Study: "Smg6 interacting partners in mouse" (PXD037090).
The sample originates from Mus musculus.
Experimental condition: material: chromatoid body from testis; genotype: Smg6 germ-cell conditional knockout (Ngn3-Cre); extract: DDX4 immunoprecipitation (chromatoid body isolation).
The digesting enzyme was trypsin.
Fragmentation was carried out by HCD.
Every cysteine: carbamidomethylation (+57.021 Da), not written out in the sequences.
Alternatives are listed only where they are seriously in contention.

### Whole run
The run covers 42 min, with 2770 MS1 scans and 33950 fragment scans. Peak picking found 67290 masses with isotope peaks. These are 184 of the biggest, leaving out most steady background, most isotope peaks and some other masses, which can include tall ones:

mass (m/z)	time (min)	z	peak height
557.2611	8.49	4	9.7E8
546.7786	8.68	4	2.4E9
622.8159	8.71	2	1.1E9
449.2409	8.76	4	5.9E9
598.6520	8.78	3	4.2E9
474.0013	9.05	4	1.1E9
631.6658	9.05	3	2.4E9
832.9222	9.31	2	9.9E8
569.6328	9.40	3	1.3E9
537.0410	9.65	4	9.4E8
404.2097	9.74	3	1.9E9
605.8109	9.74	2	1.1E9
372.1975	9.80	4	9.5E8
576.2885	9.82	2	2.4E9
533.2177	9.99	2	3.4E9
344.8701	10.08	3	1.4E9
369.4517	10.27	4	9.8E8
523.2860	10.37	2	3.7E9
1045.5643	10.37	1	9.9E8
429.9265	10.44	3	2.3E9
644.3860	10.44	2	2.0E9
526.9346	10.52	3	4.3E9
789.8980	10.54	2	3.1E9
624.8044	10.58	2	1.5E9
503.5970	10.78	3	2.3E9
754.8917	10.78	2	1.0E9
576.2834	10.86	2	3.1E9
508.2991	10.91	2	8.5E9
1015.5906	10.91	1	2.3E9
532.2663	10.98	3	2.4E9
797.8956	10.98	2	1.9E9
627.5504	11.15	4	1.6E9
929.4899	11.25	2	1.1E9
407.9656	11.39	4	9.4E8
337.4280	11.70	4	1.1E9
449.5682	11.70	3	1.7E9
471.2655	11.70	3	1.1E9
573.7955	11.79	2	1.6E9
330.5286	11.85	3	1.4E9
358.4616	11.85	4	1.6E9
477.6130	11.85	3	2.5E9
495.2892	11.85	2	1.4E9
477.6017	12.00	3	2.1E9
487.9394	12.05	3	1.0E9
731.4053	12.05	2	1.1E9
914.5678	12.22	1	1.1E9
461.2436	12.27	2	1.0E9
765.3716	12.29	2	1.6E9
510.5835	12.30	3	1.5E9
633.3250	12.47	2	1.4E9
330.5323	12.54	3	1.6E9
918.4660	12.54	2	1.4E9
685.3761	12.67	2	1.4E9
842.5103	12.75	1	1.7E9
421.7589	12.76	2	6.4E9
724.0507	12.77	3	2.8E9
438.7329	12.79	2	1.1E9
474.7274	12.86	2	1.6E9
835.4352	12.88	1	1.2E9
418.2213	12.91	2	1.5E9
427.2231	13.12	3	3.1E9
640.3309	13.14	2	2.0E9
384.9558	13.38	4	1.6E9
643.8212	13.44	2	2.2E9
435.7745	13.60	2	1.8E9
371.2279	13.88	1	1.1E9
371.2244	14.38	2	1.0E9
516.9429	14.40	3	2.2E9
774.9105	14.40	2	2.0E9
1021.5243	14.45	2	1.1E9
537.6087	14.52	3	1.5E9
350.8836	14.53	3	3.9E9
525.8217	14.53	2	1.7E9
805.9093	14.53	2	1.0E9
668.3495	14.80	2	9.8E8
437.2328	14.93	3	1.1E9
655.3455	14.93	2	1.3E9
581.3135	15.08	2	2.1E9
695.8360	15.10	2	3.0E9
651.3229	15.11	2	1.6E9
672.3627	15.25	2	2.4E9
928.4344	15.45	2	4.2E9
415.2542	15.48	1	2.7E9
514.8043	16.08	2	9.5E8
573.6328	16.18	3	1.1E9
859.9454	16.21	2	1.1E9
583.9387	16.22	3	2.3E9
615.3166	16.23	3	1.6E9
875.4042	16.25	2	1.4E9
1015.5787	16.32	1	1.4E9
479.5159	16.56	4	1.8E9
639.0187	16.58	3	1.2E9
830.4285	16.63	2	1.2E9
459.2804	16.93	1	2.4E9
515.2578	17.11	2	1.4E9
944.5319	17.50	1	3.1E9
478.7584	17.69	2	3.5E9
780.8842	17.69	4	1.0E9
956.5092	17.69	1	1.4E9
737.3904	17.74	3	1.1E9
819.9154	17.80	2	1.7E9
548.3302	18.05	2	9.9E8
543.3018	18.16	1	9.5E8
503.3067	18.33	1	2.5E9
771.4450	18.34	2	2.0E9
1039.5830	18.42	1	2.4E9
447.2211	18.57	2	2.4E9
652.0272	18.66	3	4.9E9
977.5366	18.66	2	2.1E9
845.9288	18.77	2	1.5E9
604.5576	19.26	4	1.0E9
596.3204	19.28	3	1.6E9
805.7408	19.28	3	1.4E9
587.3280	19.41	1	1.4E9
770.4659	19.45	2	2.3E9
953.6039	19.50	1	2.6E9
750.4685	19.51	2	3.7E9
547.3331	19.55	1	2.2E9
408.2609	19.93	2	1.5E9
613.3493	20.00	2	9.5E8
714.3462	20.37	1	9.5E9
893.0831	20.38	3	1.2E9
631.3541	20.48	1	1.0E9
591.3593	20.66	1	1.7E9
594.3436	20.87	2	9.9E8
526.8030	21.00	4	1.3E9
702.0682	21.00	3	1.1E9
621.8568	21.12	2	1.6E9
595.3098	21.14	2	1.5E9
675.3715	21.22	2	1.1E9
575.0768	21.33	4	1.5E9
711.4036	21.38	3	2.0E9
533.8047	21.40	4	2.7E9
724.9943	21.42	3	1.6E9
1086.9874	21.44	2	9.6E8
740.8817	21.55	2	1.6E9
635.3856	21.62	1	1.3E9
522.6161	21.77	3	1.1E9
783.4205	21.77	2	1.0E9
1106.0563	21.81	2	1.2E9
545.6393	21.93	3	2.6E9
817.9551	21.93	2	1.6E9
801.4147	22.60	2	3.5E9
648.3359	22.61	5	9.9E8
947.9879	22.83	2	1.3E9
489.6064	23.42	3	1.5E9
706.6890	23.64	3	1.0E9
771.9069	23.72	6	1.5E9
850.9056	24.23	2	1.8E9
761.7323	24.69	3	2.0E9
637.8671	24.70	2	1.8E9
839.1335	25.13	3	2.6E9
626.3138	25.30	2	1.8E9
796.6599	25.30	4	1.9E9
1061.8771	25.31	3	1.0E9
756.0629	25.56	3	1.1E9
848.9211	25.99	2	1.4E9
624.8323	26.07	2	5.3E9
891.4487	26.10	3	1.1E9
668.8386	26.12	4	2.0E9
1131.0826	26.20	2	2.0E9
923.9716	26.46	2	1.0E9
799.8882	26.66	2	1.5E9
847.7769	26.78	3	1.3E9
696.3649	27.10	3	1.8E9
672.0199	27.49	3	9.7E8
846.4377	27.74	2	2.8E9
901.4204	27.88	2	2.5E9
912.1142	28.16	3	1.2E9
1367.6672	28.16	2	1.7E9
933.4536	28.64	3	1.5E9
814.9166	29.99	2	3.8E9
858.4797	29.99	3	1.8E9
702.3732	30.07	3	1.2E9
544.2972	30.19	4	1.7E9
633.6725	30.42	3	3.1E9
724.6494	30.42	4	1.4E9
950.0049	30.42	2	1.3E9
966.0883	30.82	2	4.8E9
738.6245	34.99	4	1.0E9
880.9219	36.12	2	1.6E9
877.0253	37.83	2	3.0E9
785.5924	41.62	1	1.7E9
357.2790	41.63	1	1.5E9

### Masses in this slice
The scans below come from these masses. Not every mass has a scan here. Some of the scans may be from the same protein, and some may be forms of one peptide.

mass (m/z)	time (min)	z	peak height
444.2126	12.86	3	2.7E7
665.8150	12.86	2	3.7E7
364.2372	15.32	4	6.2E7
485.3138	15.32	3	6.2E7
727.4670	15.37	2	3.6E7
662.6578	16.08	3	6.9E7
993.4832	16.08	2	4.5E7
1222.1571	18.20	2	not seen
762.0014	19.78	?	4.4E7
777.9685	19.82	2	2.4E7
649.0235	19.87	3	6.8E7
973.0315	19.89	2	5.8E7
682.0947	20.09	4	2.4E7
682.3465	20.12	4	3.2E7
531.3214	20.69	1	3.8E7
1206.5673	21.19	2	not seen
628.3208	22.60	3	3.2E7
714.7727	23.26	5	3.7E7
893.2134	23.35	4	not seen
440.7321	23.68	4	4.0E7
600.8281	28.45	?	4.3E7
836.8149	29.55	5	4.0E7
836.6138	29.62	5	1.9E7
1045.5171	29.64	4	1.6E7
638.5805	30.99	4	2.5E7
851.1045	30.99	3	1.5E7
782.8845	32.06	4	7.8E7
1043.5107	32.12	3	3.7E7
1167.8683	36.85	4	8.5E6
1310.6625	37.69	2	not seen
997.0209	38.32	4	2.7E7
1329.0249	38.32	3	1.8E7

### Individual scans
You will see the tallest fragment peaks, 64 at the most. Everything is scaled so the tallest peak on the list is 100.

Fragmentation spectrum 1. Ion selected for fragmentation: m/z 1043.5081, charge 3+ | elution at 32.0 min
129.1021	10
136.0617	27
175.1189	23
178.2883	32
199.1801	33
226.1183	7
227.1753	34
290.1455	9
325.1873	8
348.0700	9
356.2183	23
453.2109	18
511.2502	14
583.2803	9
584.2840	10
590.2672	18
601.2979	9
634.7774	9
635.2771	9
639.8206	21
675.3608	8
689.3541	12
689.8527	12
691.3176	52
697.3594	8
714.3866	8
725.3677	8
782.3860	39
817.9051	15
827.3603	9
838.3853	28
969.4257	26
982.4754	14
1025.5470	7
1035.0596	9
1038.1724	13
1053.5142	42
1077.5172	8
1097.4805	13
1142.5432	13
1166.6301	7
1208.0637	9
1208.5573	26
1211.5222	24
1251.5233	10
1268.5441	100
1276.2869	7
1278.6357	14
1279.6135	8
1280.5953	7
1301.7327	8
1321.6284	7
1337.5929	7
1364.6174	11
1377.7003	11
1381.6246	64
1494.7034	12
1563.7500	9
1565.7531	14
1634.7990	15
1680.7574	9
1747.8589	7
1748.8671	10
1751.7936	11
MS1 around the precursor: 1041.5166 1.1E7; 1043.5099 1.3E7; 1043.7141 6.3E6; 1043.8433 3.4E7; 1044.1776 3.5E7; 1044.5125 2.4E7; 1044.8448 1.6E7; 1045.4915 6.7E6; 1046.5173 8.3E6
Leading candidate: LLEMNLMHAPQVADAILGNQMFTHYDR, 0.99
From: Clathrin heavy chain 1 (Cltc, Q68FD5)
Annotated peaks: 175.1189 y1 +R | 290.1455 y2 +D | 453.2109 y3 +Y | 590.2672 y4 +H | 691.3176 y5 +T | 838.3853 y6 +F | 969.4257 y7 +M | 1097.4805 y8 +Q | 1211.5222 y9 +N | 1268.5441 y10 +G | 634.7774 y10++ | 1381.6246 y11 +L | 1494.7034 y12 +I | 1565.7531 y13 +A | 1680.7574 y14 +D | 1751.7936 y15 +A | 1142.5432 y20++ | 1208.0637 y21++ +M | 1321.6284 y23++ +NL | 227.1753 b2 +LL | 356.2183 b3 +E | 601.2979 b5 +MN | 714.3866 b6 +L | 982.4754 b8 +MH | 1053.5142 b9 +A | 1278.6357 b11 +PQ | 639.8206 b11++ | 1377.7003 b12 +V | 689.3541 b12++ | 1563.7500 b14 +AD | 782.3860 b14++ | 1634.7990 b15 +A | 817.9051 b15++ | 1747.8589 b16 +I | 1251.5233 y10-NH3 | 1364.6174 y11-NH3 | 583.2803 b5-H2O | 584.2840 b5-NH3 | 697.3594 b6-NH3 | 199.1801 a2 | 226.1183 int PQ | 325.1873 int PQV | 511.2502 int PQVAD | 635.2771 y10++ isotope | 689.8527 b12++ isotope | 1208.5573 y21++ isotope | 1748.8671 b16 isotope

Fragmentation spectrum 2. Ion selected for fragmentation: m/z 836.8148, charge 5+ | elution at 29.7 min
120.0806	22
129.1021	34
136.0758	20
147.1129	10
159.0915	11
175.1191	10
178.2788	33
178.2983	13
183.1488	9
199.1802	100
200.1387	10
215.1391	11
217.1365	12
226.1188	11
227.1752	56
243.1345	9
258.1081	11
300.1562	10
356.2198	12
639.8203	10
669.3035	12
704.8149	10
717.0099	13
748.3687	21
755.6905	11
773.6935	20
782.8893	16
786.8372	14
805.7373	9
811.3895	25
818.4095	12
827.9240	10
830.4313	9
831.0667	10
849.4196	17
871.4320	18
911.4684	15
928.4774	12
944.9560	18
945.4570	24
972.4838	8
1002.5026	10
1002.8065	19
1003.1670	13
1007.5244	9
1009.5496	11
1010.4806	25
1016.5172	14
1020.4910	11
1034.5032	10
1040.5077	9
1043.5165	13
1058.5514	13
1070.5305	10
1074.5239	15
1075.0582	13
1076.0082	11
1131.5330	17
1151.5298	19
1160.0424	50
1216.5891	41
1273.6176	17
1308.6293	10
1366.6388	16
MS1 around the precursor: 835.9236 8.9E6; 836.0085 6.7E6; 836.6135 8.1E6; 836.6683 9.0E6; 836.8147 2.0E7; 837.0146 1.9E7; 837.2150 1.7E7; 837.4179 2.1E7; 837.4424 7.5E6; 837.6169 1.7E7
Leading candidate: LLEMNLMHAPQVADAILGNQMFTHYDRAHIAQLCEK as its M+1 isotope, 0.90
From: Clathrin heavy chain 1 (Cltc, Q68FD5)
Annotated peaks: 147.1129 y1 +K | 748.3687 y6 | 871.4320 y14++ | 944.9560 y15++ +F | 1010.4806 y16++ +M | 1074.5239 y17++ +Q | 1131.5330 y18++ +N | 1160.0424 y19++ +G | 773.6935 y19+++ | 1216.5891 y20++ +L | 811.3895 y20+++ | 1308.6293 y22++ +AI | 227.1752 b2 +LL | 356.2198 b3 +E | 639.8203 b11++ | 1016.5172 b19++ | 129.1021 y1-H2O | 1151.5298 y19-NH3++ | 1007.5244 b19-H2O++ | 199.1802 a2 | 215.1391 int LE-CO | 226.1188 int PQ | 243.1345 int LE | 258.1081 int ADA | 300.1562 int DAI | 120.0806 Imm-F | 136.0758 Imm-Y | 945.4570 y15++ isotope

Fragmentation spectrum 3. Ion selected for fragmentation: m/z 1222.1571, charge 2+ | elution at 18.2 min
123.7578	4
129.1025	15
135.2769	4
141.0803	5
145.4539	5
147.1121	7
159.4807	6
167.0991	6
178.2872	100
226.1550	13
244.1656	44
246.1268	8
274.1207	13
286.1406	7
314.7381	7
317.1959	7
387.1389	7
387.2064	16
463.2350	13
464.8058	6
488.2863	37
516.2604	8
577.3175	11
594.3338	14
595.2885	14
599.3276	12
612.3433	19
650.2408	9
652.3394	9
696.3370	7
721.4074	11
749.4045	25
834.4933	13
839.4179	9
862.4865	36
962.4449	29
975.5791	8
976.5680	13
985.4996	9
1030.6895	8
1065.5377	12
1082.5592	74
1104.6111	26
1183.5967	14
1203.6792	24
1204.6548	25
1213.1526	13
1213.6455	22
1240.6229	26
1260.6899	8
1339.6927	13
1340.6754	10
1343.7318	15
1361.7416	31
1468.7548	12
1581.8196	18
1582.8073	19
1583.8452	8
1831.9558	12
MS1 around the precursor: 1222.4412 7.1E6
Leading candidate: GQAGGKLHIIEVGTPPTGNQPFPK, 0.99
From: Clathrin heavy chain 1 (Cltc, Q68FD5)
Annotated peaks: 147.1121 y1 +K | 244.1656 y2 +P | 488.2863 y4 +PF | 985.4996 y9 | 1082.5592 y10 +P | 1183.5967 y11 +T | 1240.6229 y12 +G | 1339.6927 y13 +V | 1468.7548 y14 +E | 1581.8196 y15 +I | 1831.9558 y17 +HI | 612.3433 b7 | 749.4045 b8 +H | 862.4865 b9 +I | 975.5791 b10 +I | 1104.6111 b11 +E | 1203.6792 b12 +V | 1260.6899 b13 +G | 1361.7416 b14 +T | 129.1025 y1-H2O | 226.1550 y2-H2O | 599.3276 y5-NH3 | 1065.5377 y10-NH3 | 594.3338 b7-H2O | 1343.7318 b14-H2O | 721.4074 a8 | 834.4933 a9 | 1213.1526 prec-H2O++ | 1213.6455 prec-NH3++ | 286.1406 int EVG

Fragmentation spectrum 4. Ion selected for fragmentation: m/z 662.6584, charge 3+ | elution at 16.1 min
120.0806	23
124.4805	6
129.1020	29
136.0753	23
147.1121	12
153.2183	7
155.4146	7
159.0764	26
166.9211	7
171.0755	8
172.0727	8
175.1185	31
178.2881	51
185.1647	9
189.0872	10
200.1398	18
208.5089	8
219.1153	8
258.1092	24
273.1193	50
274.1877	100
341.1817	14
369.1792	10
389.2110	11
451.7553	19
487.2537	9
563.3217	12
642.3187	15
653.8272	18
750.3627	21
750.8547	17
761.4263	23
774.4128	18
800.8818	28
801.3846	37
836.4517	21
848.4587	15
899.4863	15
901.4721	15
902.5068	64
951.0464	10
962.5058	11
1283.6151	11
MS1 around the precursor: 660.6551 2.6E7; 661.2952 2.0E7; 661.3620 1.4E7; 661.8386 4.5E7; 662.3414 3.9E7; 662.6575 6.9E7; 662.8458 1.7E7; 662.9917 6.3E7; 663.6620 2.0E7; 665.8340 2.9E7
Leading candidate: TGNITSEGTYNSPFKDVR, 0.99
From: Peroxisomal acyl-coenzyme A oxidase 3 (Acox3, Q9EPL9)
Annotated peaks: 175.1185 y1 +R | 274.1877 y2 +V | 389.2110 y3 +D | 761.4263 y6 +PFK | 848.4587 y7 +S | 962.5058 y8 +N | 1283.6151 y11 +GTY | 642.3187 y11++ | 750.3627 y13++ +SE | 800.8818 y14++ +T | 159.0764 b2 +TG | 273.1193 b3 +N | 487.2537 b5 +IT | 369.1792 b4-NH3 | 171.0755 int TS-H2O | 172.0727 int GN | 189.0872 int TS | 120.0806 Imm-F | 136.0753 Imm-Y | 801.3846 y14++ isotope

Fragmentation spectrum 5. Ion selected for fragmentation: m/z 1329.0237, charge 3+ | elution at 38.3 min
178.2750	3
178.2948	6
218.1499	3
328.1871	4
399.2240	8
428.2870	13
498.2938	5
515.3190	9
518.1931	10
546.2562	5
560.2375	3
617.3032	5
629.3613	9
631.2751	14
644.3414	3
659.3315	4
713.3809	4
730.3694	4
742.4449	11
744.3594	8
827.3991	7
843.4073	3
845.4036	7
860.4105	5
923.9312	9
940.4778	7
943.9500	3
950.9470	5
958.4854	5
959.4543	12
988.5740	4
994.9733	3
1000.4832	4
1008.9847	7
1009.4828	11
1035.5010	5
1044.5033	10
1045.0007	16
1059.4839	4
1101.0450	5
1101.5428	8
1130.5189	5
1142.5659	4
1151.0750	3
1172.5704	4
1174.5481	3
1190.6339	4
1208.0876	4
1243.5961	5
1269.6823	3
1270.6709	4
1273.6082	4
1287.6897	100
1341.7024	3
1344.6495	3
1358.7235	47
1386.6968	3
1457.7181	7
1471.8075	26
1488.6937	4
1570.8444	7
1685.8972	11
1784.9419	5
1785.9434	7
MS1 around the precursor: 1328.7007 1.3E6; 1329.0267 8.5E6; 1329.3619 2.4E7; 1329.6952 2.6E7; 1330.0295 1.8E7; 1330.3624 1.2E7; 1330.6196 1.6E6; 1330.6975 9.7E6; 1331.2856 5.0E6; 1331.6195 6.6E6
Leading candidate: AMEDAILTLCEQLKDDAVALVDVIAPSDFVLNSPIAK, 0.99
From: Peroxisomal acyl-coenzyme A oxidase 3 (Acox3, Q9EPL9)
Annotated peaks: 218.1499 y2 +AK | 428.2870 y4 +PI | 515.3190 y5 +S | 629.3613 y6 +N | 742.4449 y7 +L | 988.5740 y9 +FV | 1190.6339 y11 +SD | 1287.6897 y12 +P | 644.3414 y12++ | 1358.7235 y13 +A | 1471.8075 y14 +I | 1685.8972 y16 +DV | 1570.8444 y29++ | 518.1931 b5 | 631.2751 b6 +I | 744.3594 b7 +L | 845.4036 b8 +T | 958.4854 b9 +L | 1488.6937 b13 | 923.9312 b16++ +KDD | 959.4543 b17++ +A | 1008.9847 b18++ +V | 1044.5033 b19++ +A | 1101.0450 b20++ +L | 1208.0876 b22++ +VD | 498.2938 y5-NH3 | 1269.6823 y12-H2O | 1270.6709 y12-NH3 | 1341.7024 y13-NH3 | 827.3991 b8-H2O | 940.4778 b9-H2O | 950.9470 b17-NH3++ | 1000.4832 b18-NH3++ | 1035.5010 b19-H2O++ | 328.1871 int LVD | 399.2240 int ALVD | 546.2562 int PSDFV | 1009.4828 b18++ isotope | 1045.0007 b19++ isotope | 1101.5428 b20++ isotope

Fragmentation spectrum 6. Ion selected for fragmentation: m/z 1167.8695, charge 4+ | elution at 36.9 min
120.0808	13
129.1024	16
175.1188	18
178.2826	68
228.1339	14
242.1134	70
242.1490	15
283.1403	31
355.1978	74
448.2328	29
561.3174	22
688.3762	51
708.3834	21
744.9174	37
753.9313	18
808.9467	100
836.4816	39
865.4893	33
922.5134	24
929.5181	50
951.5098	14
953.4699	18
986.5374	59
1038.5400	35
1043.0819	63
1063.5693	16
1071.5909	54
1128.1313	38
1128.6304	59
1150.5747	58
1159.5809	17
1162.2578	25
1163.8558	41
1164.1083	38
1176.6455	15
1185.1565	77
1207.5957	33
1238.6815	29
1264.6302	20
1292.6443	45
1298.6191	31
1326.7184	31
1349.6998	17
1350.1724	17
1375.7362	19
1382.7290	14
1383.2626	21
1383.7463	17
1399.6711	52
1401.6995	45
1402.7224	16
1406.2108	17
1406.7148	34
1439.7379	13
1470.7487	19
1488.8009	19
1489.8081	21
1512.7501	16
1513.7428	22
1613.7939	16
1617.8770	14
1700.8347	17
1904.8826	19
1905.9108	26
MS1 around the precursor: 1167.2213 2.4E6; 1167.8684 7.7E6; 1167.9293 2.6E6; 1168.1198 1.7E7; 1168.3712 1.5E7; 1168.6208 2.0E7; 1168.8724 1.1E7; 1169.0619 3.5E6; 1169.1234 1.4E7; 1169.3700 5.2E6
Leading candidate: [+42.0106]-AQILPIRFQEHLQLQNLGINPANIGFSTLTMESDKFICIR, 0.99
From: Clathrin heavy chain 1 (Cltc, Q68FD5)
Annotated peaks: 175.1188 y1 +R | 448.2328 y3 +CI | 561.3174 y4 +I | 708.3834 y5 +F | 836.4816 y6 +K | 951.5098 y7 +D | 1038.5400 y8 +S | 1298.6191 y10 +ME | 1399.6711 y11 +T | 1512.7501 y12 +L | 1613.7939 y13 +T | 1700.8347 y14 +S | 1150.5747 y20++ | 1207.5957 y21++ +N | 1292.6443 y23++ +GI | 1406.2108 y25++ +NL | 242.1134 b2 +[+42.0106]-AQ | 355.1978 b3 +I | 1238.6815 b10 | 1375.7362 b11 +H | 688.3762 b11++ | 744.9174 b12++ +L | 808.9467 b13++ +Q | 865.4893 b14++ +L | 929.5181 b15++ +Q | 986.5374 b16++ +N | 1043.0819 b17++ +L | 1071.5909 b18++ +G | 1128.1313 b19++ +I | 1185.1565 b20++ +N | 1176.6455 b20-NH3++ | 228.1339 int NL | 242.1490 int QI | 283.1403 int NPA | 120.0808 Imm-F | 1128.6304 b19++ isotope | 1406.7148 y25++ isotope | 1513.7428 y12 isotope

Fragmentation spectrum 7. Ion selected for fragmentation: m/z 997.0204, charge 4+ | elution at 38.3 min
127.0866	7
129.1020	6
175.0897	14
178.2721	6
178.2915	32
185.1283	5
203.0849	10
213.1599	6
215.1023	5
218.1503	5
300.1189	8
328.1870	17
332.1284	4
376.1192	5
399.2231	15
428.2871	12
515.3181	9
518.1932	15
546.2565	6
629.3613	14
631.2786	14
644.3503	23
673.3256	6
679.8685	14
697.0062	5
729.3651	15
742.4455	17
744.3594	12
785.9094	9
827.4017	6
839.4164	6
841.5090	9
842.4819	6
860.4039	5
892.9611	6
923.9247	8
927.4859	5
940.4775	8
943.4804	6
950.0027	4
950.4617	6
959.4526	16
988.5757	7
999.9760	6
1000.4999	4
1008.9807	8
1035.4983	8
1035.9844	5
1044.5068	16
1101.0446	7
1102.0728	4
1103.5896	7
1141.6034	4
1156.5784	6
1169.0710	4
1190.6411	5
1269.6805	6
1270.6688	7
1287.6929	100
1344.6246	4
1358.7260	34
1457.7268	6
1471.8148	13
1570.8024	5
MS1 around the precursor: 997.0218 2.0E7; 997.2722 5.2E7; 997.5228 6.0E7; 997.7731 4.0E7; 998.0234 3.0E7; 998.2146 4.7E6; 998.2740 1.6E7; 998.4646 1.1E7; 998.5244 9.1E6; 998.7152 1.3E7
Same neutral mass as scan 5, at another charge and at about the same time. Recurring here: scan 5's y6, y7, y9, y11, y12, y12++, y13 and y14.
Leading candidate: AMEDAILTLCEQLKDDAVALVDVIAPSDFVLNSPIAK, 0.99
From: Peroxisomal acyl-coenzyme A oxidase 3 (Acox3, Q9EPL9)
Annotated peaks: 218.1503 y2 +AK | 428.2871 y4 +PI | 515.3181 y5 +S | 629.3613 y6 +N | 742.4455 y7 +L | 841.5090 y8 +V | 988.5757 y9 +F | 1190.6411 y11 +SD | 1287.6929 y12 +P | 644.3503 y12++ | 1358.7260 y13 +A | 679.8685 y13++ | 1471.8148 y14 +I | 203.0849 b2 +AM | 332.1284 b3 +E | 518.1932 b5 +DA | 631.2786 b6 +I | 744.3594 b7 +L | 923.9247 b16++ | 959.4526 b17++ +A | 1008.9807 b18++ +V | 1044.5068 b19++ +A | 1101.0446 b20++ +L | 129.1020 y1-H2O | 1269.6805 y12-H2O | 1270.6688 y12-NH3 | 827.4017 b8-H2O | 940.4775 b9-H2O | 999.9760 b18-H2O++ | 1035.4983 b19-H2O++ | 1035.9844 b19-NH3++ | 175.0897 a2 | 185.1283 int AI | 213.1599 int LV | 215.1023 int VD | 300.1189 int PSD | 328.1870 int LVD | 376.1192 int MED | 399.2231 int ALVD | 546.2565 int PSDFV

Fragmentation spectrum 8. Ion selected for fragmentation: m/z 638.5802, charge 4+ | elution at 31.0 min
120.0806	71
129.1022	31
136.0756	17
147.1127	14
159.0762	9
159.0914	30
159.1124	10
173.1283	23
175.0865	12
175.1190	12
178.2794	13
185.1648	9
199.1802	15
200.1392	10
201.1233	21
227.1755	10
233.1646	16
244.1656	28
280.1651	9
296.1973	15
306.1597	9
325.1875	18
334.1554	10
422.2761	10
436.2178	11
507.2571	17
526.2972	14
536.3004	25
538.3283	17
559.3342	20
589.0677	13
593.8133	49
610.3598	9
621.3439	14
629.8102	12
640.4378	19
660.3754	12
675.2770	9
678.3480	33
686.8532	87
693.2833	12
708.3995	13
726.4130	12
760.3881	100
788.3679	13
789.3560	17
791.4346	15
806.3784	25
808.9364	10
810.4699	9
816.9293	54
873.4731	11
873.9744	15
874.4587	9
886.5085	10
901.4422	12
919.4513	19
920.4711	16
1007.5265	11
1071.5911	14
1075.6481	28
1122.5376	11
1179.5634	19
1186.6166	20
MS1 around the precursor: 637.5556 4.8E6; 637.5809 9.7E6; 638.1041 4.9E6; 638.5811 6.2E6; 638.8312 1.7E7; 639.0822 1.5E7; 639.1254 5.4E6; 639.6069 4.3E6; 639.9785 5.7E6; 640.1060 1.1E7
Leading candidate: ASFNSGELLLFWDGQDVIHFKK, 0.99
From: Peroxisomal acyl-coenzyme A oxidase 3 (Acox3, Q9EPL9)
Annotated peaks: 147.1127 y1 +K | 422.2761 y3 +FK | 559.3342 y4 +H | 886.5085 y7 +DVI | 1071.5911 y9 +GQ | 536.3004 y9++ | 1186.6166 y10 +D | 593.8133 y10++ | 686.8532 y11++ +W | 760.3881 y12++ +F | 507.2571 y12+++ | 816.9293 y13++ +L | 873.4731 y14++ +L | 159.0762 b2 +AS | 693.2833 b7 | 919.4513 b9 +LL | 129.1022 y1-H2O | 675.2770 b7-H2O | 901.4422 b9-H2O | 199.1802 int LL-CO | 227.1755 int LL | 306.1597 int FW-CO | 334.1554 int FW | 120.0806 Imm-F | 159.0914 Imm-W | 873.9744 y14++ isotope

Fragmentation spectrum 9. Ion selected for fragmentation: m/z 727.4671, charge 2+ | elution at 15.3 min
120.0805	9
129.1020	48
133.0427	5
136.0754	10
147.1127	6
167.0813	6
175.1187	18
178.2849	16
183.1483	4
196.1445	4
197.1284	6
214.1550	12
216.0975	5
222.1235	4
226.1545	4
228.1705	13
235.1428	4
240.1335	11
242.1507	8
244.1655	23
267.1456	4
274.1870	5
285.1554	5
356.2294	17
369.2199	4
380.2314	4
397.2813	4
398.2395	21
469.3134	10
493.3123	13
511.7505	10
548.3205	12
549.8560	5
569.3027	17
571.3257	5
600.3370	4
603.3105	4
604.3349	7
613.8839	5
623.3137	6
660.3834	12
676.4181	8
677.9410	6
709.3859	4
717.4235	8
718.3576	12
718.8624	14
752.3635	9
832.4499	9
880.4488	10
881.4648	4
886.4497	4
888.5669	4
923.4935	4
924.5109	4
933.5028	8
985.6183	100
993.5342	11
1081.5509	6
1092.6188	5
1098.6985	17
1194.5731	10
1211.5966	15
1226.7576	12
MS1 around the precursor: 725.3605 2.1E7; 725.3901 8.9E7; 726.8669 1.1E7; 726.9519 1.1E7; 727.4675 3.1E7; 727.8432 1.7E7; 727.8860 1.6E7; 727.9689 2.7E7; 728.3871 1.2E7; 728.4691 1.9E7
Leading candidate: VKQLPLVKPYLR, 0.99
From: Clathrin heavy chain 1 (Cltc, Q68FD5)
Annotated peaks: 175.1187 y1 +R | 548.3205 y4 +PYL | 676.4181 y5 +K | 888.5669 y7 +LV | 985.6183 y8 +P | 493.3123 y8++ | 1098.6985 y9 +L | 549.8560 y9++ | 1226.7576 y10 +Q | 613.8839 y10++ | 228.1705 b2 +VK | 356.2294 b3 +Q | 469.3134 b4 +L | 136.0754 Imm-Y

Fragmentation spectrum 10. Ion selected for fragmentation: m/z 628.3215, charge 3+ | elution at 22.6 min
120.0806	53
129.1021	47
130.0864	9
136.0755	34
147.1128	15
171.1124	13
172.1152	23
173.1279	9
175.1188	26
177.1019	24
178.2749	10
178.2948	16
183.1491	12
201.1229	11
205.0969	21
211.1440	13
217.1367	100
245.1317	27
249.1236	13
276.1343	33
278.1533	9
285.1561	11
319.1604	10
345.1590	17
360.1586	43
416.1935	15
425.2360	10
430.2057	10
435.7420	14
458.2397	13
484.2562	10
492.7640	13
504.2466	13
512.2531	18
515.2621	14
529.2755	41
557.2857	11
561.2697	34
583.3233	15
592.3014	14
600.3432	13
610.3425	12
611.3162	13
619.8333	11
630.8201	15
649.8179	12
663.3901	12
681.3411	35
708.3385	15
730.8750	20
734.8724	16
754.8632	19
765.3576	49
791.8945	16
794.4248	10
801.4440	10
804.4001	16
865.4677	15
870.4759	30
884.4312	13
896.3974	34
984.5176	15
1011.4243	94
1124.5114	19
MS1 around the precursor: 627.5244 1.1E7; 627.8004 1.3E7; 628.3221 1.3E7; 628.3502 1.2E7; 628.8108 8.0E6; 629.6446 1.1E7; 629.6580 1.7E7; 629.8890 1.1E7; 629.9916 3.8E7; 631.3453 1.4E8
Leading candidate: LGQNGLDNGFAMFNKVR as its M+2 isotope, 0.99
From: Peroxisomal acyl-coenzyme A oxidase 3 (Acox3, Q9EPL9)
Annotated peaks: 175.1188 y1 +R | 663.3901 y5 | 794.4248 y6 +M | 865.4677 y7 +A | 592.3014 y10++ +NGF | 649.8179 y11++ +D | 734.8724 y13++ +GL | 791.8945 y14++ +N | 884.4312 y16++ +GQ | 171.1124 b2 +LG | 583.3233 b6 | 120.0806 Imm-F

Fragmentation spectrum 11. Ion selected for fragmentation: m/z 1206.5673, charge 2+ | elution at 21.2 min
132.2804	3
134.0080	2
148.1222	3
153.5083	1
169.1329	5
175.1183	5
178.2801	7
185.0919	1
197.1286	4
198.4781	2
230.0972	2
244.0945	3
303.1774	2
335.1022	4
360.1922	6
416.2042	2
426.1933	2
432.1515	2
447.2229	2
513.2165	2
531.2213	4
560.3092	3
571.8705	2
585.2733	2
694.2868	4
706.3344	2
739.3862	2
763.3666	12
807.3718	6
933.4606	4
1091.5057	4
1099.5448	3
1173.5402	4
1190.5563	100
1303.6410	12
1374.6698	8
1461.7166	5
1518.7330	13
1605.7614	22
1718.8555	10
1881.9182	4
Leading candidate: SCSPVYLSGSAIPCGIGTNTSQR, 0.99
From: Cilia- and flagella-associated protein 418 (Cfap418, Q3UJP5)
Annotated peaks: 175.1183 y1 +R | 303.1774 y2 +Q | 763.3666 y7 | 933.4606 y9 +GI | 1190.5563 y11 +PC | 1303.6410 y12 +I | 1374.6698 y13 +A | 1461.7166 y14 +S | 1518.7330 y15 +G | 1605.7614 y16 +S | 1718.8555 y17 +L | 1881.9182 y18 +Y | 335.1022 b3 +SCS | 432.1515 b4 +P | 531.2213 b5 +V | 694.2868 b6 +Y | 807.3718 b7 +L | 1173.5402 y11-NH3 | 513.2165 b5-H2O | 169.1329 int PV-CO | 185.0919 int SP | 197.1286 int PV | 360.1922 int PVY | 447.2229 int SPVY | 560.3092 int PVYLS

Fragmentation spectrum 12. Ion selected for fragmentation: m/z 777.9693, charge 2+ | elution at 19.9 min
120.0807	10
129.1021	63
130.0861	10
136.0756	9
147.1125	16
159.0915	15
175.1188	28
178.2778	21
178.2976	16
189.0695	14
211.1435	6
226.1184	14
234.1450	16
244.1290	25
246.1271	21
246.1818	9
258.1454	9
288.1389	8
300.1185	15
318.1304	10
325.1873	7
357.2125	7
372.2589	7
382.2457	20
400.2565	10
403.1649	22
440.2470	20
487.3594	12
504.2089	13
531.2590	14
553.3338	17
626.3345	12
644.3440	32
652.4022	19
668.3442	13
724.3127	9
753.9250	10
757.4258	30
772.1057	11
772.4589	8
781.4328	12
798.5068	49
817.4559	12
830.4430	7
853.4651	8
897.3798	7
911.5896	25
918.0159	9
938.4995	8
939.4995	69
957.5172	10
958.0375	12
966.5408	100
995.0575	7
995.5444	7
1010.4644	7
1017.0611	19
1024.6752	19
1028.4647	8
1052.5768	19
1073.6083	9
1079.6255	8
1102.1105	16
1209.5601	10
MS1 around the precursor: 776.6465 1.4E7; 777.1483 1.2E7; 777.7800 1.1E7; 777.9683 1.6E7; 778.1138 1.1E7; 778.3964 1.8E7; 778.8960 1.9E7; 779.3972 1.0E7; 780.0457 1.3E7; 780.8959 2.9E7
Leading candidate: MGVDKIIPVDKLVK, 0.99
From: Microtubule-associated protein RP/EB family member 1 (Mapre1, Q61166)
Annotated peaks: 147.1125 y1 +K | 246.1818 y2 +V | 487.3594 y4 +KL | 798.5068 y7 +PVD | 911.5896 y8 +I | 1024.6752 y9 +I | 189.0695 b2 +MG | 288.1389 b3 +V | 403.1649 b4 +D | 531.2590 b5 +K | 644.3440 b6 +I | 757.4258 b7 +I | 129.1021 y1-H2O | 130.0861 y1-NH3 | 626.3345 b6-H2O | 357.2125 int DKI | 440.2470 int PVDK | 553.3338 int PVDKL | 652.4022 int PVDKLV
Further peaks fit a co-eluting peptide: TSEWIGTIVEQHR (2+), giving 175.1188 y1 | 318.1304 b3 | 504.2089 b4 | 668.3442 y5 | 781.4328 y6 | 939.4995 y8 | 1052.5768 y9

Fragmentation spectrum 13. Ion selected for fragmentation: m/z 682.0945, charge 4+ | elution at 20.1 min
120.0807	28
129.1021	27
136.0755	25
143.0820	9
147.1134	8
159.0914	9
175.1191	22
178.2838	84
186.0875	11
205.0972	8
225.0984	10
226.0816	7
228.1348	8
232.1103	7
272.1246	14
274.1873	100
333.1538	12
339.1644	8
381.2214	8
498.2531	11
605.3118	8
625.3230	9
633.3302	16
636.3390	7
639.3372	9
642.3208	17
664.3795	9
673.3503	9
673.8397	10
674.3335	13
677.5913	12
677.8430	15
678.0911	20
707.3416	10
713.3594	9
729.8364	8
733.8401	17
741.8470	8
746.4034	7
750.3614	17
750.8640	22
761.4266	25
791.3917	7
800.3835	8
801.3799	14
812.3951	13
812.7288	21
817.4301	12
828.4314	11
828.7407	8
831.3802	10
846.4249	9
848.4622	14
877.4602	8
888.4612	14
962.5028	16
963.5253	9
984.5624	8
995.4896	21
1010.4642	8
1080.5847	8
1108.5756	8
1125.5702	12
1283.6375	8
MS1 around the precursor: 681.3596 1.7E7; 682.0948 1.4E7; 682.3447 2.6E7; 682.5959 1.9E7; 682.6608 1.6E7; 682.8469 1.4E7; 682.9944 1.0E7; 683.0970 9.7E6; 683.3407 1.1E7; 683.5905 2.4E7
Against scan 4, this peptide measures about 739.40 Da heavier. Recurring here: scan 4's y1, y2, y6, y7, y8, y11 and y11++.
Leading candidate: QNLLDRTGNITSEGTYNSPFKDVR, 0.90
From: Peroxisomal acyl-coenzyme A oxidase 3 (Acox3, Q9EPL9)
Annotated peaks: 175.1191 y1 +R | 274.1873 y2 +V | 664.3795 y5 +FKD | 761.4266 y6 +P | 381.2214 y6++ | 848.4622 y7 +S | 962.5028 y8 +N | 1125.5702 y9 +Y | 1283.6375 y11 +GT | 642.3208 y11++ | 828.4314 y22+++ | 741.8470 y13-NH3++ | 225.0984 b2-H2O | 226.0816 b2-NH3 | 339.1644 b3-NH3 | 995.4896 b9-NH3 | 498.2531 b9-NH3++ | 1108.5756 b10-NH3 | 605.3118 b11-NH3++ | 713.3594 b13-NH3++ | 677.5913 prec-H2O++++ | 677.8430 prec-NH3++++ | 228.1348 int NL | 120.0807 Imm-F | 136.0755 Imm-Y | 678.0911 prec-NH3++++ isotope

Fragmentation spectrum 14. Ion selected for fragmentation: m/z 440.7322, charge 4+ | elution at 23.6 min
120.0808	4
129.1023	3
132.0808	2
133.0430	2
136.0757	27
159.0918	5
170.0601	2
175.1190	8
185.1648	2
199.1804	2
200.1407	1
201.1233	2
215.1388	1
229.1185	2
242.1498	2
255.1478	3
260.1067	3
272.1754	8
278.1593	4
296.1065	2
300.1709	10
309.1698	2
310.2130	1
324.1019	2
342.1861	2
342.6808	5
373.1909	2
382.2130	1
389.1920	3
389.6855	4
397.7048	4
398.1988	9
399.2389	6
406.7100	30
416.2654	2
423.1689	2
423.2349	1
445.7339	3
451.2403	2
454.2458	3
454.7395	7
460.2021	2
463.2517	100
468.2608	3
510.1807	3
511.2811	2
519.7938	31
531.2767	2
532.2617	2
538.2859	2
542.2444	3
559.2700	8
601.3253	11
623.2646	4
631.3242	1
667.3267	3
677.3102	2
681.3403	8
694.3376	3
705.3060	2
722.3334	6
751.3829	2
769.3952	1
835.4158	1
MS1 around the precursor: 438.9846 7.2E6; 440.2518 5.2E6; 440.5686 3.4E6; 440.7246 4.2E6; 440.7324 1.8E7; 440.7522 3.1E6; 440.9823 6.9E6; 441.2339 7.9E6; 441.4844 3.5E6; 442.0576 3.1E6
Leading candidate: WLVCYLLQESHRR, 0.99
From: Peroxisomal acyl-coenzyme A oxidase 3 (Acox3, Q9EPL9)
Annotated peaks: 175.1190 y1 +R | 278.1593 y4++ +SHR | 342.6808 y5++ +E | 406.7100 y6++ +Q | 463.2517 y7++ +L | 309.1698 y7+++ | 519.7938 y8++ +L | 601.3253 y9++ +Y | 681.3403 y10++ +C | 300.1709 b2 +WL | 399.2389 b3 +V | 559.2700 b4 +C | 722.3334 b5 +Y | 835.4158 b6 +L | 538.2859 y4-NH3 | 667.3267 y5-NH3 | 397.7048 y6-H2O++ | 398.1988 y6-NH3++ | 454.2458 y7-H2O++ | 454.7395 y7-NH3++ | 511.2811 y8-NH3++ | 272.1754 a2 | 531.2767 a4 | 694.3376 a5 | 242.1498 int LQ | 260.1067 int VC | 296.1065 int CY-CO | 324.1019 int CY | 373.1909 int LVC | 423.1689 int VCY | 133.0430 Imm-C(cam) | 136.0757 Imm-Y | 159.0918 Imm-W

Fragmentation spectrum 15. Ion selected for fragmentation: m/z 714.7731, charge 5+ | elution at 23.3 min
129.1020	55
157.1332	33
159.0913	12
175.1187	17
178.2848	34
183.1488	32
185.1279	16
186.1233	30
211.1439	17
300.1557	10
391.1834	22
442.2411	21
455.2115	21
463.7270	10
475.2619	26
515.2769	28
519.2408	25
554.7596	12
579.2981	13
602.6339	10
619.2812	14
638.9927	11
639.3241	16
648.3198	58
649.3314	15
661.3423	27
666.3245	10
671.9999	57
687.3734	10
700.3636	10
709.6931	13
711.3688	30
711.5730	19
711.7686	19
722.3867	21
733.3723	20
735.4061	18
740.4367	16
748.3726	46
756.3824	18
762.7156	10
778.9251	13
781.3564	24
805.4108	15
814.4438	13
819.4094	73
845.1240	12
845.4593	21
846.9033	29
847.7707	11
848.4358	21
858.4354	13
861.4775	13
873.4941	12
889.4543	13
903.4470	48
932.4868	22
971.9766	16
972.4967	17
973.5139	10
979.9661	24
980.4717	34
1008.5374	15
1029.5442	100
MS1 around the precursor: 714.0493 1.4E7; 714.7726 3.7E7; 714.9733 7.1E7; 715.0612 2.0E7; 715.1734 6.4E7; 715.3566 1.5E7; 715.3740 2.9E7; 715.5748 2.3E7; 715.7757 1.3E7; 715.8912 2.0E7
Leading candidate: LRGDHSDQQAELGREIHALASAGKPLASWTAQR, 0.99
From: Peroxisomal acyl-coenzyme A oxidase 3 (Acox3, Q9EPL9)
Annotated peaks: 175.1187 y1 +R | 475.2619 y4 +TAQ | 661.3423 y5 +W | 748.3726 y6 +S | 819.4094 y7 +A | 932.4868 y8 +L | 1029.5442 y9 +P | 515.2769 y9++ | 722.3867 y14++ | 778.9251 y15++ +L | 814.4438 y16++ +A | 845.1240 y24+++ | 442.2411 b4 | 579.2981 b5 +H | 666.3245 b6 +S | 781.3564 b7 +D | 391.1834 b7++ | 455.2115 b8++ +Q | 519.2408 b9++ +Q | 554.7596 b10++ +A | 619.2812 b11++ +E | 846.9033 b15++ | 903.4470 b16++ +I | 602.6339 b16+++ | 971.9766 b17++ +H | 648.3198 b17+++ | 671.9999 b18+++ +A | 709.6931 b19+++ +L | 733.3723 b20+++ +A | 847.7707 b24+++ | 711.3688 prec-NH3^5 | 157.1332 int AL-CO | 183.1488 int PL-CO | 185.1279 int AL | 186.1233 int GK | 211.1439 int PL | 300.1557 int ELG | 159.0913 Imm-W | 711.5730 prec-NH3^5 isotope | 711.7686 prec-NH3^5 2nd isotope | 845.4593 y24+++ isotope

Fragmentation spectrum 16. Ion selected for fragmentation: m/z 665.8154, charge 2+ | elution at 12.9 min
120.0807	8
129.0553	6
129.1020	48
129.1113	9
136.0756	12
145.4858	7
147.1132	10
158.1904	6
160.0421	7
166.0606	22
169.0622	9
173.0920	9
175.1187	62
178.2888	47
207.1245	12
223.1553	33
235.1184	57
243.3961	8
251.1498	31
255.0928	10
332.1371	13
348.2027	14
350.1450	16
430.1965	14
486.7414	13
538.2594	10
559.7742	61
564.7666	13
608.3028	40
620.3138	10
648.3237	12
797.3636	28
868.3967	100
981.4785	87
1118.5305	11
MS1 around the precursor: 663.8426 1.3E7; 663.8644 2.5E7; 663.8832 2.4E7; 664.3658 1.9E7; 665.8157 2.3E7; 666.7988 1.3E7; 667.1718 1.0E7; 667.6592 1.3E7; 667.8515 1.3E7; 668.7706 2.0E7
Leading candidate: DPHLACVAYER, 0.99
From: Clathrin heavy chain 1 (Cltc, Q68FD5)
Annotated peaks: 175.1187 y1 +R | 538.2594 y4 +AYE | 797.3636 y6 +CV | 868.3967 y7 +A | 981.4785 y8 +L | 1118.5305 y9 +H | 559.7742 y9++ | 608.3028 y10++ +P | 350.1450 b3 +DPH | 332.1371 b3-H2O | 207.1245 int PH-CO | 223.1553 int HL-CO | 235.1184 int PH | 251.1498 int HL | 348.2027 int PHL | 136.0756 Imm-Y

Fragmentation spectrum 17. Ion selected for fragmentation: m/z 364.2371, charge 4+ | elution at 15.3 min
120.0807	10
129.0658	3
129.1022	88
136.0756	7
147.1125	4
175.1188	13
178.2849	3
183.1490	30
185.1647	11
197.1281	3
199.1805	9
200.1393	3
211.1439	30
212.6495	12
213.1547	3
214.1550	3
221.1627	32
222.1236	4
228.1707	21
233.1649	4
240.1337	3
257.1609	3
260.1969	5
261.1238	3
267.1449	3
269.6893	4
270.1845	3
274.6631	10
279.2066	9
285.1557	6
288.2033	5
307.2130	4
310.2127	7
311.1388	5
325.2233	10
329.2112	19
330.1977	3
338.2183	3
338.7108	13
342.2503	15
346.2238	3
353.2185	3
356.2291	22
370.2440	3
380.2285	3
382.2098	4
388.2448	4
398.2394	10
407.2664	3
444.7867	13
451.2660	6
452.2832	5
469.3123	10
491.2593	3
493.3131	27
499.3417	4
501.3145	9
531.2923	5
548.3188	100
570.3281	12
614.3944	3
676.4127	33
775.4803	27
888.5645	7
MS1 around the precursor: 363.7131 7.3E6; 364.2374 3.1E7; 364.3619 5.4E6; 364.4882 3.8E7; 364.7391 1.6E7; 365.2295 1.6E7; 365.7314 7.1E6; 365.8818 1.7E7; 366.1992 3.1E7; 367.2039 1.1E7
The same neutral mass as scan 9, at another charge and at about the same time. The peaks in common include scan 9's b2, b3, b4, y1, y4, y5, y7 and y8++.
Leading candidate: VKQLPLVKPYLR, 0.99
From: Clathrin heavy chain 1 (Cltc, Q68FD5)
Annotated peaks: 175.1188 y1 +R | 288.2033 y2 +L | 451.2660 y3 +Y | 548.3188 y4 +P | 274.6631 y4++ | 676.4127 y5 +K | 338.7108 y5++ | 775.4803 y6 +V | 388.2448 y6++ | 888.5645 y7 +L | 444.7867 y7++ | 493.3131 y8++ +P | 329.2112 y8+++ | 228.1707 b2 +VK | 356.2291 b3 +Q | 469.3123 b4 +L | 531.2923 y4-NH3 | 330.1977 y5-NH3++ | 211.1439 b2-NH3 | 338.2183 b3-H2O | 257.1609 int KQ | 261.1238 int PY | 310.2127 int PLV | 325.2233 int VKP | 370.2440 int KQL | 452.2832 int QLPL | 136.0756 Imm-Y

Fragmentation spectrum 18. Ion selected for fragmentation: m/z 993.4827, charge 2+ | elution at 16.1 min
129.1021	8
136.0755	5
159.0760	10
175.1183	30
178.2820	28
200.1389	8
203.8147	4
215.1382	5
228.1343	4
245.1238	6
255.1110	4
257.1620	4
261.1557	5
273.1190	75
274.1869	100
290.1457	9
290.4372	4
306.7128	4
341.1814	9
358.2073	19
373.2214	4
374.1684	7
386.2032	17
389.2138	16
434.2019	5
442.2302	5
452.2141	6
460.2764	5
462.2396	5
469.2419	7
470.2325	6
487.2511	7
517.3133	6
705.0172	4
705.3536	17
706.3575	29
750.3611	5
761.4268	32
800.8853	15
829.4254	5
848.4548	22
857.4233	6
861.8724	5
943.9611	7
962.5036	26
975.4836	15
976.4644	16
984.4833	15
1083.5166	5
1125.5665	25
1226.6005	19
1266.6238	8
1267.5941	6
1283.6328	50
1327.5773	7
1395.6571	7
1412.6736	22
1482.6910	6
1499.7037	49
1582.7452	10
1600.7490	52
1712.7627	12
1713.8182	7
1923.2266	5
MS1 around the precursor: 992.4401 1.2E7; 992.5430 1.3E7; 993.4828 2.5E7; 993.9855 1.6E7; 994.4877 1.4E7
Same neutral mass as scan 4, in a different charge state and at about the same time. Shared peaks include that scan's y2, y3, y6, y7, y8, y11, y13++ and y14++.
Leading candidate: TGNITSEGTYNSPFKDVR, 0.99
From: Peroxisomal acyl-coenzyme A oxidase 3 (Acox3, Q9EPL9)
Annotated peaks: 175.1183 y1 +R | 274.1869 y2 +V | 389.2138 y3 +D | 517.3133 y4 +K | 761.4268 y6 +PF | 848.4548 y7 +S | 962.5036 y8 +N | 1125.5665 y9 +Y | 1226.6005 y10 +T | 1283.6328 y11 +G | 1412.6736 y12 +E | 1499.7037 y13 +S | 750.3611 y13++ | 1600.7490 y14 +T | 800.8853 y14++ | 1713.8182 y15 +I | 857.4233 y15++ | 159.0760 b2 +TG | 273.1190 b3 +N | 386.2032 b4 +I | 487.2511 b5 +T | 1712.7627 b16 | 257.1620 y2-NH3 | 1266.6238 y11-NH3 | 1395.6571 y12-NH3 | 1482.6910 y13-NH3 | 1582.7452 y14-H2O | 255.1110 b3-H2O | 469.2419 b5-H2O | 245.1238 a3 | 358.2073 a4 | 984.4833 prec-H2O++ | 200.1389 int NI-CO | 215.1382 int IT | 228.1343 int NI | 373.2214 int PFK | 136.0755 Imm-Y

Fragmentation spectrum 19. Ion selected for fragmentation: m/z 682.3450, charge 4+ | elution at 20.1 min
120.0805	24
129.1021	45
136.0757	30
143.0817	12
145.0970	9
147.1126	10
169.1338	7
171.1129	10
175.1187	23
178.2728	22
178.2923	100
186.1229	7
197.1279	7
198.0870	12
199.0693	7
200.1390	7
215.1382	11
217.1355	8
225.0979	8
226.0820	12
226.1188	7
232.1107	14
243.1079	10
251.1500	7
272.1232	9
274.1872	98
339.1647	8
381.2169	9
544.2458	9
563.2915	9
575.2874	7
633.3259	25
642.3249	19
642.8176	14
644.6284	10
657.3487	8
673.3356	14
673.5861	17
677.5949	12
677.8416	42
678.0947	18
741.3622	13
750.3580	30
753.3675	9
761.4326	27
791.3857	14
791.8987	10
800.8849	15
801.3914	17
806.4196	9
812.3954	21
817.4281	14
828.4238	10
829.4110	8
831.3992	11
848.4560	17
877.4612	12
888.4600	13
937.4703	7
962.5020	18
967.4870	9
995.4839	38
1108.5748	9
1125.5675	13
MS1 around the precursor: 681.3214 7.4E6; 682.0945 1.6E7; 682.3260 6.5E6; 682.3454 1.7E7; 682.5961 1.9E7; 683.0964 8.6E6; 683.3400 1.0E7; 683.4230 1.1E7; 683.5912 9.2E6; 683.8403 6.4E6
Leading candidate: QNLLDRTGNITSEGTYNSPFKDVR as its M+1 isotope, 0.90
From: Peroxisomal acyl-coenzyme A oxidase 3 (Acox3, Q9EPL9)
Annotated peaks: 175.1187 y1 +R | 274.1872 y2 +V | 761.4326 y6 | 381.2169 y6++ | 848.4560 y7 +S | 962.5020 y8 +N | 1125.5675 y9 +Y | 563.2915 y9++ | 642.3249 y11++ +GT | 750.3580 y13++ +SE | 828.4238 y22+++ | 243.1079 b2 +QN | 657.3487 b12++ | 800.8849 b15++ +EGT | 633.3259 y11-H2O++ | 225.0979 b2-H2O | 226.0820 b2-NH3 | 339.1647 b3-NH3 | 995.4839 b9-NH3 | 1108.5748 b10-NH3 | 741.3622 b14-H2O++ | 791.8987 b15-H2O++ | 677.5949 prec-H2O++++ | 677.8416 prec-NH3++++ | 197.1279 int IT-H2O | 215.1382 int IT | 120.0805 Imm-F | 136.0757 Imm-Y | 678.0947 prec-NH3++++ isotope | 801.3914 b15++ isotope

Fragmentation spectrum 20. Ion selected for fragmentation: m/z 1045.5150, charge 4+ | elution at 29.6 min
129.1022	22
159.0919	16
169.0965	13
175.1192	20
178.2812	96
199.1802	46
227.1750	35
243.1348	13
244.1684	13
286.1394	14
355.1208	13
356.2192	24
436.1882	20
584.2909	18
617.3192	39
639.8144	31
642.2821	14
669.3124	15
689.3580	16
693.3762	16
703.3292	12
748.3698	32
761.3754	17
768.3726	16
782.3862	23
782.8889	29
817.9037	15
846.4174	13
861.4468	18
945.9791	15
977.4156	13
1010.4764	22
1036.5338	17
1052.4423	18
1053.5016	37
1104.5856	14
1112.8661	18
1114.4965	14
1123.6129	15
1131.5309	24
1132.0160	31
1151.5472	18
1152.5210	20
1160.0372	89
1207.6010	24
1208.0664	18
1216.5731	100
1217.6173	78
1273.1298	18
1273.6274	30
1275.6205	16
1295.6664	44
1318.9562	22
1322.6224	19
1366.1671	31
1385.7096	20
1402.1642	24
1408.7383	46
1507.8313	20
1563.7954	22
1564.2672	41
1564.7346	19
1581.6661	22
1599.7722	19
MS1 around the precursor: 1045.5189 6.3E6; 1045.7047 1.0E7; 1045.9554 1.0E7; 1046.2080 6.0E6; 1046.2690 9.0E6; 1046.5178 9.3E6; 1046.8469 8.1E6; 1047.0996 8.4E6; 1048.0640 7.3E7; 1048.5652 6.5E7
Relative to scan 1, this peptide measures about 1050.53 Da heavier. Recurring here: that scan's b2, b3, b9, b11++, b12++, b14++ and b15++. Moved by the same mass, divided by the ion's charge: scan 1's y10++ to 1160.0372 (y19++ here).
Leading candidate: LLEMNLMHAPQVADAILGNQMFTHYDRAHIAQLCEK, 0.90
From: Clathrin heavy chain 1 (Cltc, Q68FD5)
Annotated peaks: 436.1882 y3 +CEK | 748.3698 y6 +AQL | 861.4468 y7 +I | 1010.4764 y16++ | 1131.5309 y18++ +NQ | 1160.0372 y19++ +G | 1216.5731 y20++ +L | 1273.1298 y21++ +I | 1366.1671 y23++ +DA | 227.1750 b2 +LL | 356.2192 b3 +E | 1053.5016 b9 | 639.8144 b11++ +PQ | 689.3580 b12++ +V | 1563.7954 b14 +AD | 782.3862 b14++ | 817.9037 b15++ +A | 129.1022 y1-H2O | 1151.5472 y19-NH3++ | 1207.6010 y20-H2O++ | 1208.0664 y20-NH3++ | 199.1802 a2 | 286.1394 int VAD | 782.8889 b14++ isotope | 1273.6274 y21++ isotope

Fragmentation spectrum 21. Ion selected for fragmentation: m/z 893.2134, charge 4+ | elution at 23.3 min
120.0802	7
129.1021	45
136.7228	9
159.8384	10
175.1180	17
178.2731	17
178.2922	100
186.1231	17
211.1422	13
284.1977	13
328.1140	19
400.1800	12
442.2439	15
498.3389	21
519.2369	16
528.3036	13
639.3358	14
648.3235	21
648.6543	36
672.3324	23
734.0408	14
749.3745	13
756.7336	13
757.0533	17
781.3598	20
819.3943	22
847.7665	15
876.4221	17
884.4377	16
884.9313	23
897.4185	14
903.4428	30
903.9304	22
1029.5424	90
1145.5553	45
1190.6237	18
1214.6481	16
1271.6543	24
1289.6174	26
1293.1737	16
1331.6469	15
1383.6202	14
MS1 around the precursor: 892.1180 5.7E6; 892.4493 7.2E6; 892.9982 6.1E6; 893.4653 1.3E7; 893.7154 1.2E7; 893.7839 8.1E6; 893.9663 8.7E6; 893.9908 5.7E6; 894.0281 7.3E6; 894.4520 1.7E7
Same neutral mass as scan 15, in a different charge state and at about the same time. Recurring here: that scan's b7, b9++, b16++, b17+++, b24+++, y1, y7 and y9.
Leading candidate: LRGDHSDQQAELGREIHALASAGKPLASWTAQR, 0.90
From: Peroxisomal acyl-coenzyme A oxidase 3 (Acox3, Q9EPL9)
Annotated peaks: 175.1180 y1 +R | 819.3943 y7 | 1029.5424 y9 +PL | 1214.6481 y11 +GK | 442.2439 b4 | 781.3598 b7 +HSD | 519.2369 b9++ +QQ | 903.4428 b16++ | 648.3235 b17+++ +H | 847.7665 b24+++ | 648.6543 b17+++ isotope

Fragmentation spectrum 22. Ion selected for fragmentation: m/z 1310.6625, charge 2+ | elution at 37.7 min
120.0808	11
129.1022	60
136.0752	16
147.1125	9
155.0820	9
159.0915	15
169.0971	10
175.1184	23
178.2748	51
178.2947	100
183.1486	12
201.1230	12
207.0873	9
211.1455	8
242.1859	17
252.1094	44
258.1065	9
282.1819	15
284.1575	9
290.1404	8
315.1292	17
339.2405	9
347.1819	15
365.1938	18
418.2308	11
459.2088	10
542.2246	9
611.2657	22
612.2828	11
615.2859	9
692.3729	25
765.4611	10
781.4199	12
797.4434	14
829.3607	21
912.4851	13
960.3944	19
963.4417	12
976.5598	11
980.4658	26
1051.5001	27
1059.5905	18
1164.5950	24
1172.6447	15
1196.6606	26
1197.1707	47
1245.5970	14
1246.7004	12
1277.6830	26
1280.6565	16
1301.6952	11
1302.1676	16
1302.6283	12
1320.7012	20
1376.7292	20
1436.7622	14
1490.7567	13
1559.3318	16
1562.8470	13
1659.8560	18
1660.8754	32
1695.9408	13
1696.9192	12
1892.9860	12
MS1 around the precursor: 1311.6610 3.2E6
Leading candidate: HNIMDFAMPYFIQVMKEYLTK as its M+1 isotope, 0.80
From: Clathrin heavy chain 1 (Cltc, Q68FD5), if the peptide is right
Annotated peaks: 147.1125 y1 +K | 912.4851 y7 | 1562.8470 y12 | 1659.8560 y13 +P | 252.1094 b2 +HN | 365.1938 b3 +I | 611.2657 b5 +MD | 829.3607 b7 +FA | 960.3944 b8 +M | 129.1022 y1-H2O | 347.1819 b3-H2O | 120.0808 Imm-F | 136.0752 Imm-Y

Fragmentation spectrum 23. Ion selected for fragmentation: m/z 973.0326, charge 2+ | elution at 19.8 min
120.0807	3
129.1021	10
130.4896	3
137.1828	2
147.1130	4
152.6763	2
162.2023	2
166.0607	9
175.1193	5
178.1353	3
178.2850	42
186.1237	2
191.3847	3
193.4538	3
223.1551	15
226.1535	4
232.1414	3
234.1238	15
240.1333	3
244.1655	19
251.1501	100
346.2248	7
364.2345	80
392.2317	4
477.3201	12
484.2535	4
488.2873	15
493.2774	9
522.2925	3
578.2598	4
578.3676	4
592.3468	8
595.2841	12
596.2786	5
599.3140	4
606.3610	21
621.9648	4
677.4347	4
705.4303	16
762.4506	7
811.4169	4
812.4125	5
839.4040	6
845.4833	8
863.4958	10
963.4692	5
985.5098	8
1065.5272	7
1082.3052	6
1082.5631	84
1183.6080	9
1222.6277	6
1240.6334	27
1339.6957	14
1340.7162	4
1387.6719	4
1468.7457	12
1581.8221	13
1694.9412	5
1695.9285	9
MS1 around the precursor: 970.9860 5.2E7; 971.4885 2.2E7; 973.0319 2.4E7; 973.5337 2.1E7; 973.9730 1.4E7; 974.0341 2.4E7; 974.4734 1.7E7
Compared with scan 3, this peptide measures about 498.25 Da lighter. Shared peaks include that scan's y4, y9, y10, y11, y12, y13, y14 and y15. Moved by the same mass: scan 3's b8 to 251.1501 (b2 here), b9 to 364.2345 (b3 here), b10 to 477.3201 (b4 here), b11 to 606.3610 (b5 here), b12 to 705.4303 (b6 here).
Leading candidate: LHIIEVGTPPTGNQPFPK, 0.99
From: Clathrin heavy chain 1 (Cltc, Q68FD5)
Annotated peaks: 147.1130 y1 +K | 244.1655 y2 +P | 488.2873 y4 +PF | 985.5098 y9 | 1082.5631 y10 +P | 1183.6080 y11 +T | 1240.6334 y12 +G | 1339.6957 y13 +V | 1468.7457 y14 +E | 1581.8221 y15 +I | 251.1501 b2 +LH | 364.2345 b3 +I | 477.3201 b4 +I | 606.3610 b5 +E | 705.4303 b6 +V | 762.4506 b7 +G | 863.4958 b8 +T | 129.1021 y1-H2O | 226.1535 y2-H2O | 599.3140 y5-NH3 | 484.2535 y9-H2O++ | 1065.5272 y10-NH3 | 1222.6277 y12-H2O | 346.2248 b3-H2O | 845.4833 b8-H2O | 223.1551 a2 | 578.3676 a5 | 677.4347 a6 | 493.2774 int HIIE | 595.2841 int PPTGNQ | 120.0807 Imm-F

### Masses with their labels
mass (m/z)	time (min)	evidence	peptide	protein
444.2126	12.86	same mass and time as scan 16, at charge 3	DPHLACVAYER	Cltc
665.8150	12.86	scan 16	DPHLACVAYER	Cltc
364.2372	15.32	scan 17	VKQLPLVKPYLR	Cltc
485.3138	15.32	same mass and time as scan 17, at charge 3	VKQLPLVKPYLR	Cltc
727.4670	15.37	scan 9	VKQLPLVKPYLR	Cltc
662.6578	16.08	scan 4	TGNITSEGTYNSPFKDVR	Acox3
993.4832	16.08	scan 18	TGNITSEGTYNSPFKDVR	Acox3
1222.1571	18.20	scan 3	GQAGGKLHIIEVGTPPTGNQPFPK	Cltc
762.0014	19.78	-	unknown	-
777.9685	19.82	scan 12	MGVDKIIPVDKLVK	Mapre1
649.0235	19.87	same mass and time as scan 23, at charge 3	LHIIEVGTPPTGNQPFPK	Cltc
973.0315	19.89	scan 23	LHIIEVGTPPTGNQPFPK	Cltc
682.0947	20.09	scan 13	QNLLDRTGNITSEGTYNSPFKDVR	Acox3
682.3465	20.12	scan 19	QNLLDRTGNITSEGTYNSPFKDVR as its M+1 isotope	Acox3
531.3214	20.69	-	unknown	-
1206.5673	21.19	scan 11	SCSPVYLSGSAIPCGIGTNTSQR	Cfap418
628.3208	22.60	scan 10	LGQNGLDNGFAMFNKVR as its M+2 isotope	Acox3
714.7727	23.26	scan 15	LRGDHSDQQAELGREIHALASAGKPLASWTAQR	Acox3
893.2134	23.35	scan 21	LRGDHSDQQAELGREIHALASAGKPLASWTAQR	Acox3
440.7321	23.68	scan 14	WLVCYLLQESHRR	Acox3
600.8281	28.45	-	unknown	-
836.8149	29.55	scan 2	LLEMNLMHAPQVADAILGNQMFTHYDRAHIAQLCEK as its M+1 isotope	Cltc
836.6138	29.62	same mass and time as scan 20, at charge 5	LLEMNLMHAPQVADAILGNQMFTHYDRAHIAQLCEK	Cltc
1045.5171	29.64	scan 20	LLEMNLMHAPQVADAILGNQMFTHYDRAHIAQLCEK	Cltc
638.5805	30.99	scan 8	ASFNSGELLLFWDGQDVIHFKK	Acox3
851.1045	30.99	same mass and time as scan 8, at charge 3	ASFNSGELLLFWDGQDVIHFKK	Acox3
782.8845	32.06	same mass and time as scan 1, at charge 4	LLEMNLMHAPQVADAILGNQMFTHYDR	Cltc
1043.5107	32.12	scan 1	LLEMNLMHAPQVADAILGNQMFTHYDR	Cltc
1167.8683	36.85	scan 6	[+42.0106]-AQILPIRFQEHLQLQNLGINPANIGFSTLTMESDKFICIR	Cltc
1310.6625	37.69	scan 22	HNIMDFAMPYFIQVMKEYLTK as its M+1 isotope (uncertain)	Cltc, if the peptide is right
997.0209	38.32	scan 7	AMEDAILTLCEQLKDDAVALVDVIAPSDFVLNSPIAK	Acox3
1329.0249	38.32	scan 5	AMEDAILTLCEQLKDDAVALVDVIAPSDFVLNSPIAK	Acox3

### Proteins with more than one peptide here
- Scans 1, 2, 3, 6, 9, 16, 17, 20 and 23: 7 peptides of Clathrin heavy chain 1 (Cltc, Q68FD5). These scans cover residues 2-41, 222-245, 584-619, 913-923 and 1442-1453 of its 1675 residues. Scan 22 may belong here too.
- Scans 4, 5, 7, 8, 10, 13, 14, 15, 18, 19 and 21: 7 peptides of Peroxisomal acyl-coenzyme A oxidase 3 (Acox3, Q9EPL9). These scans cover residues 28-49, 251-267, 271-294, 385-417, 520-532 and 621-657 of its 700 residues.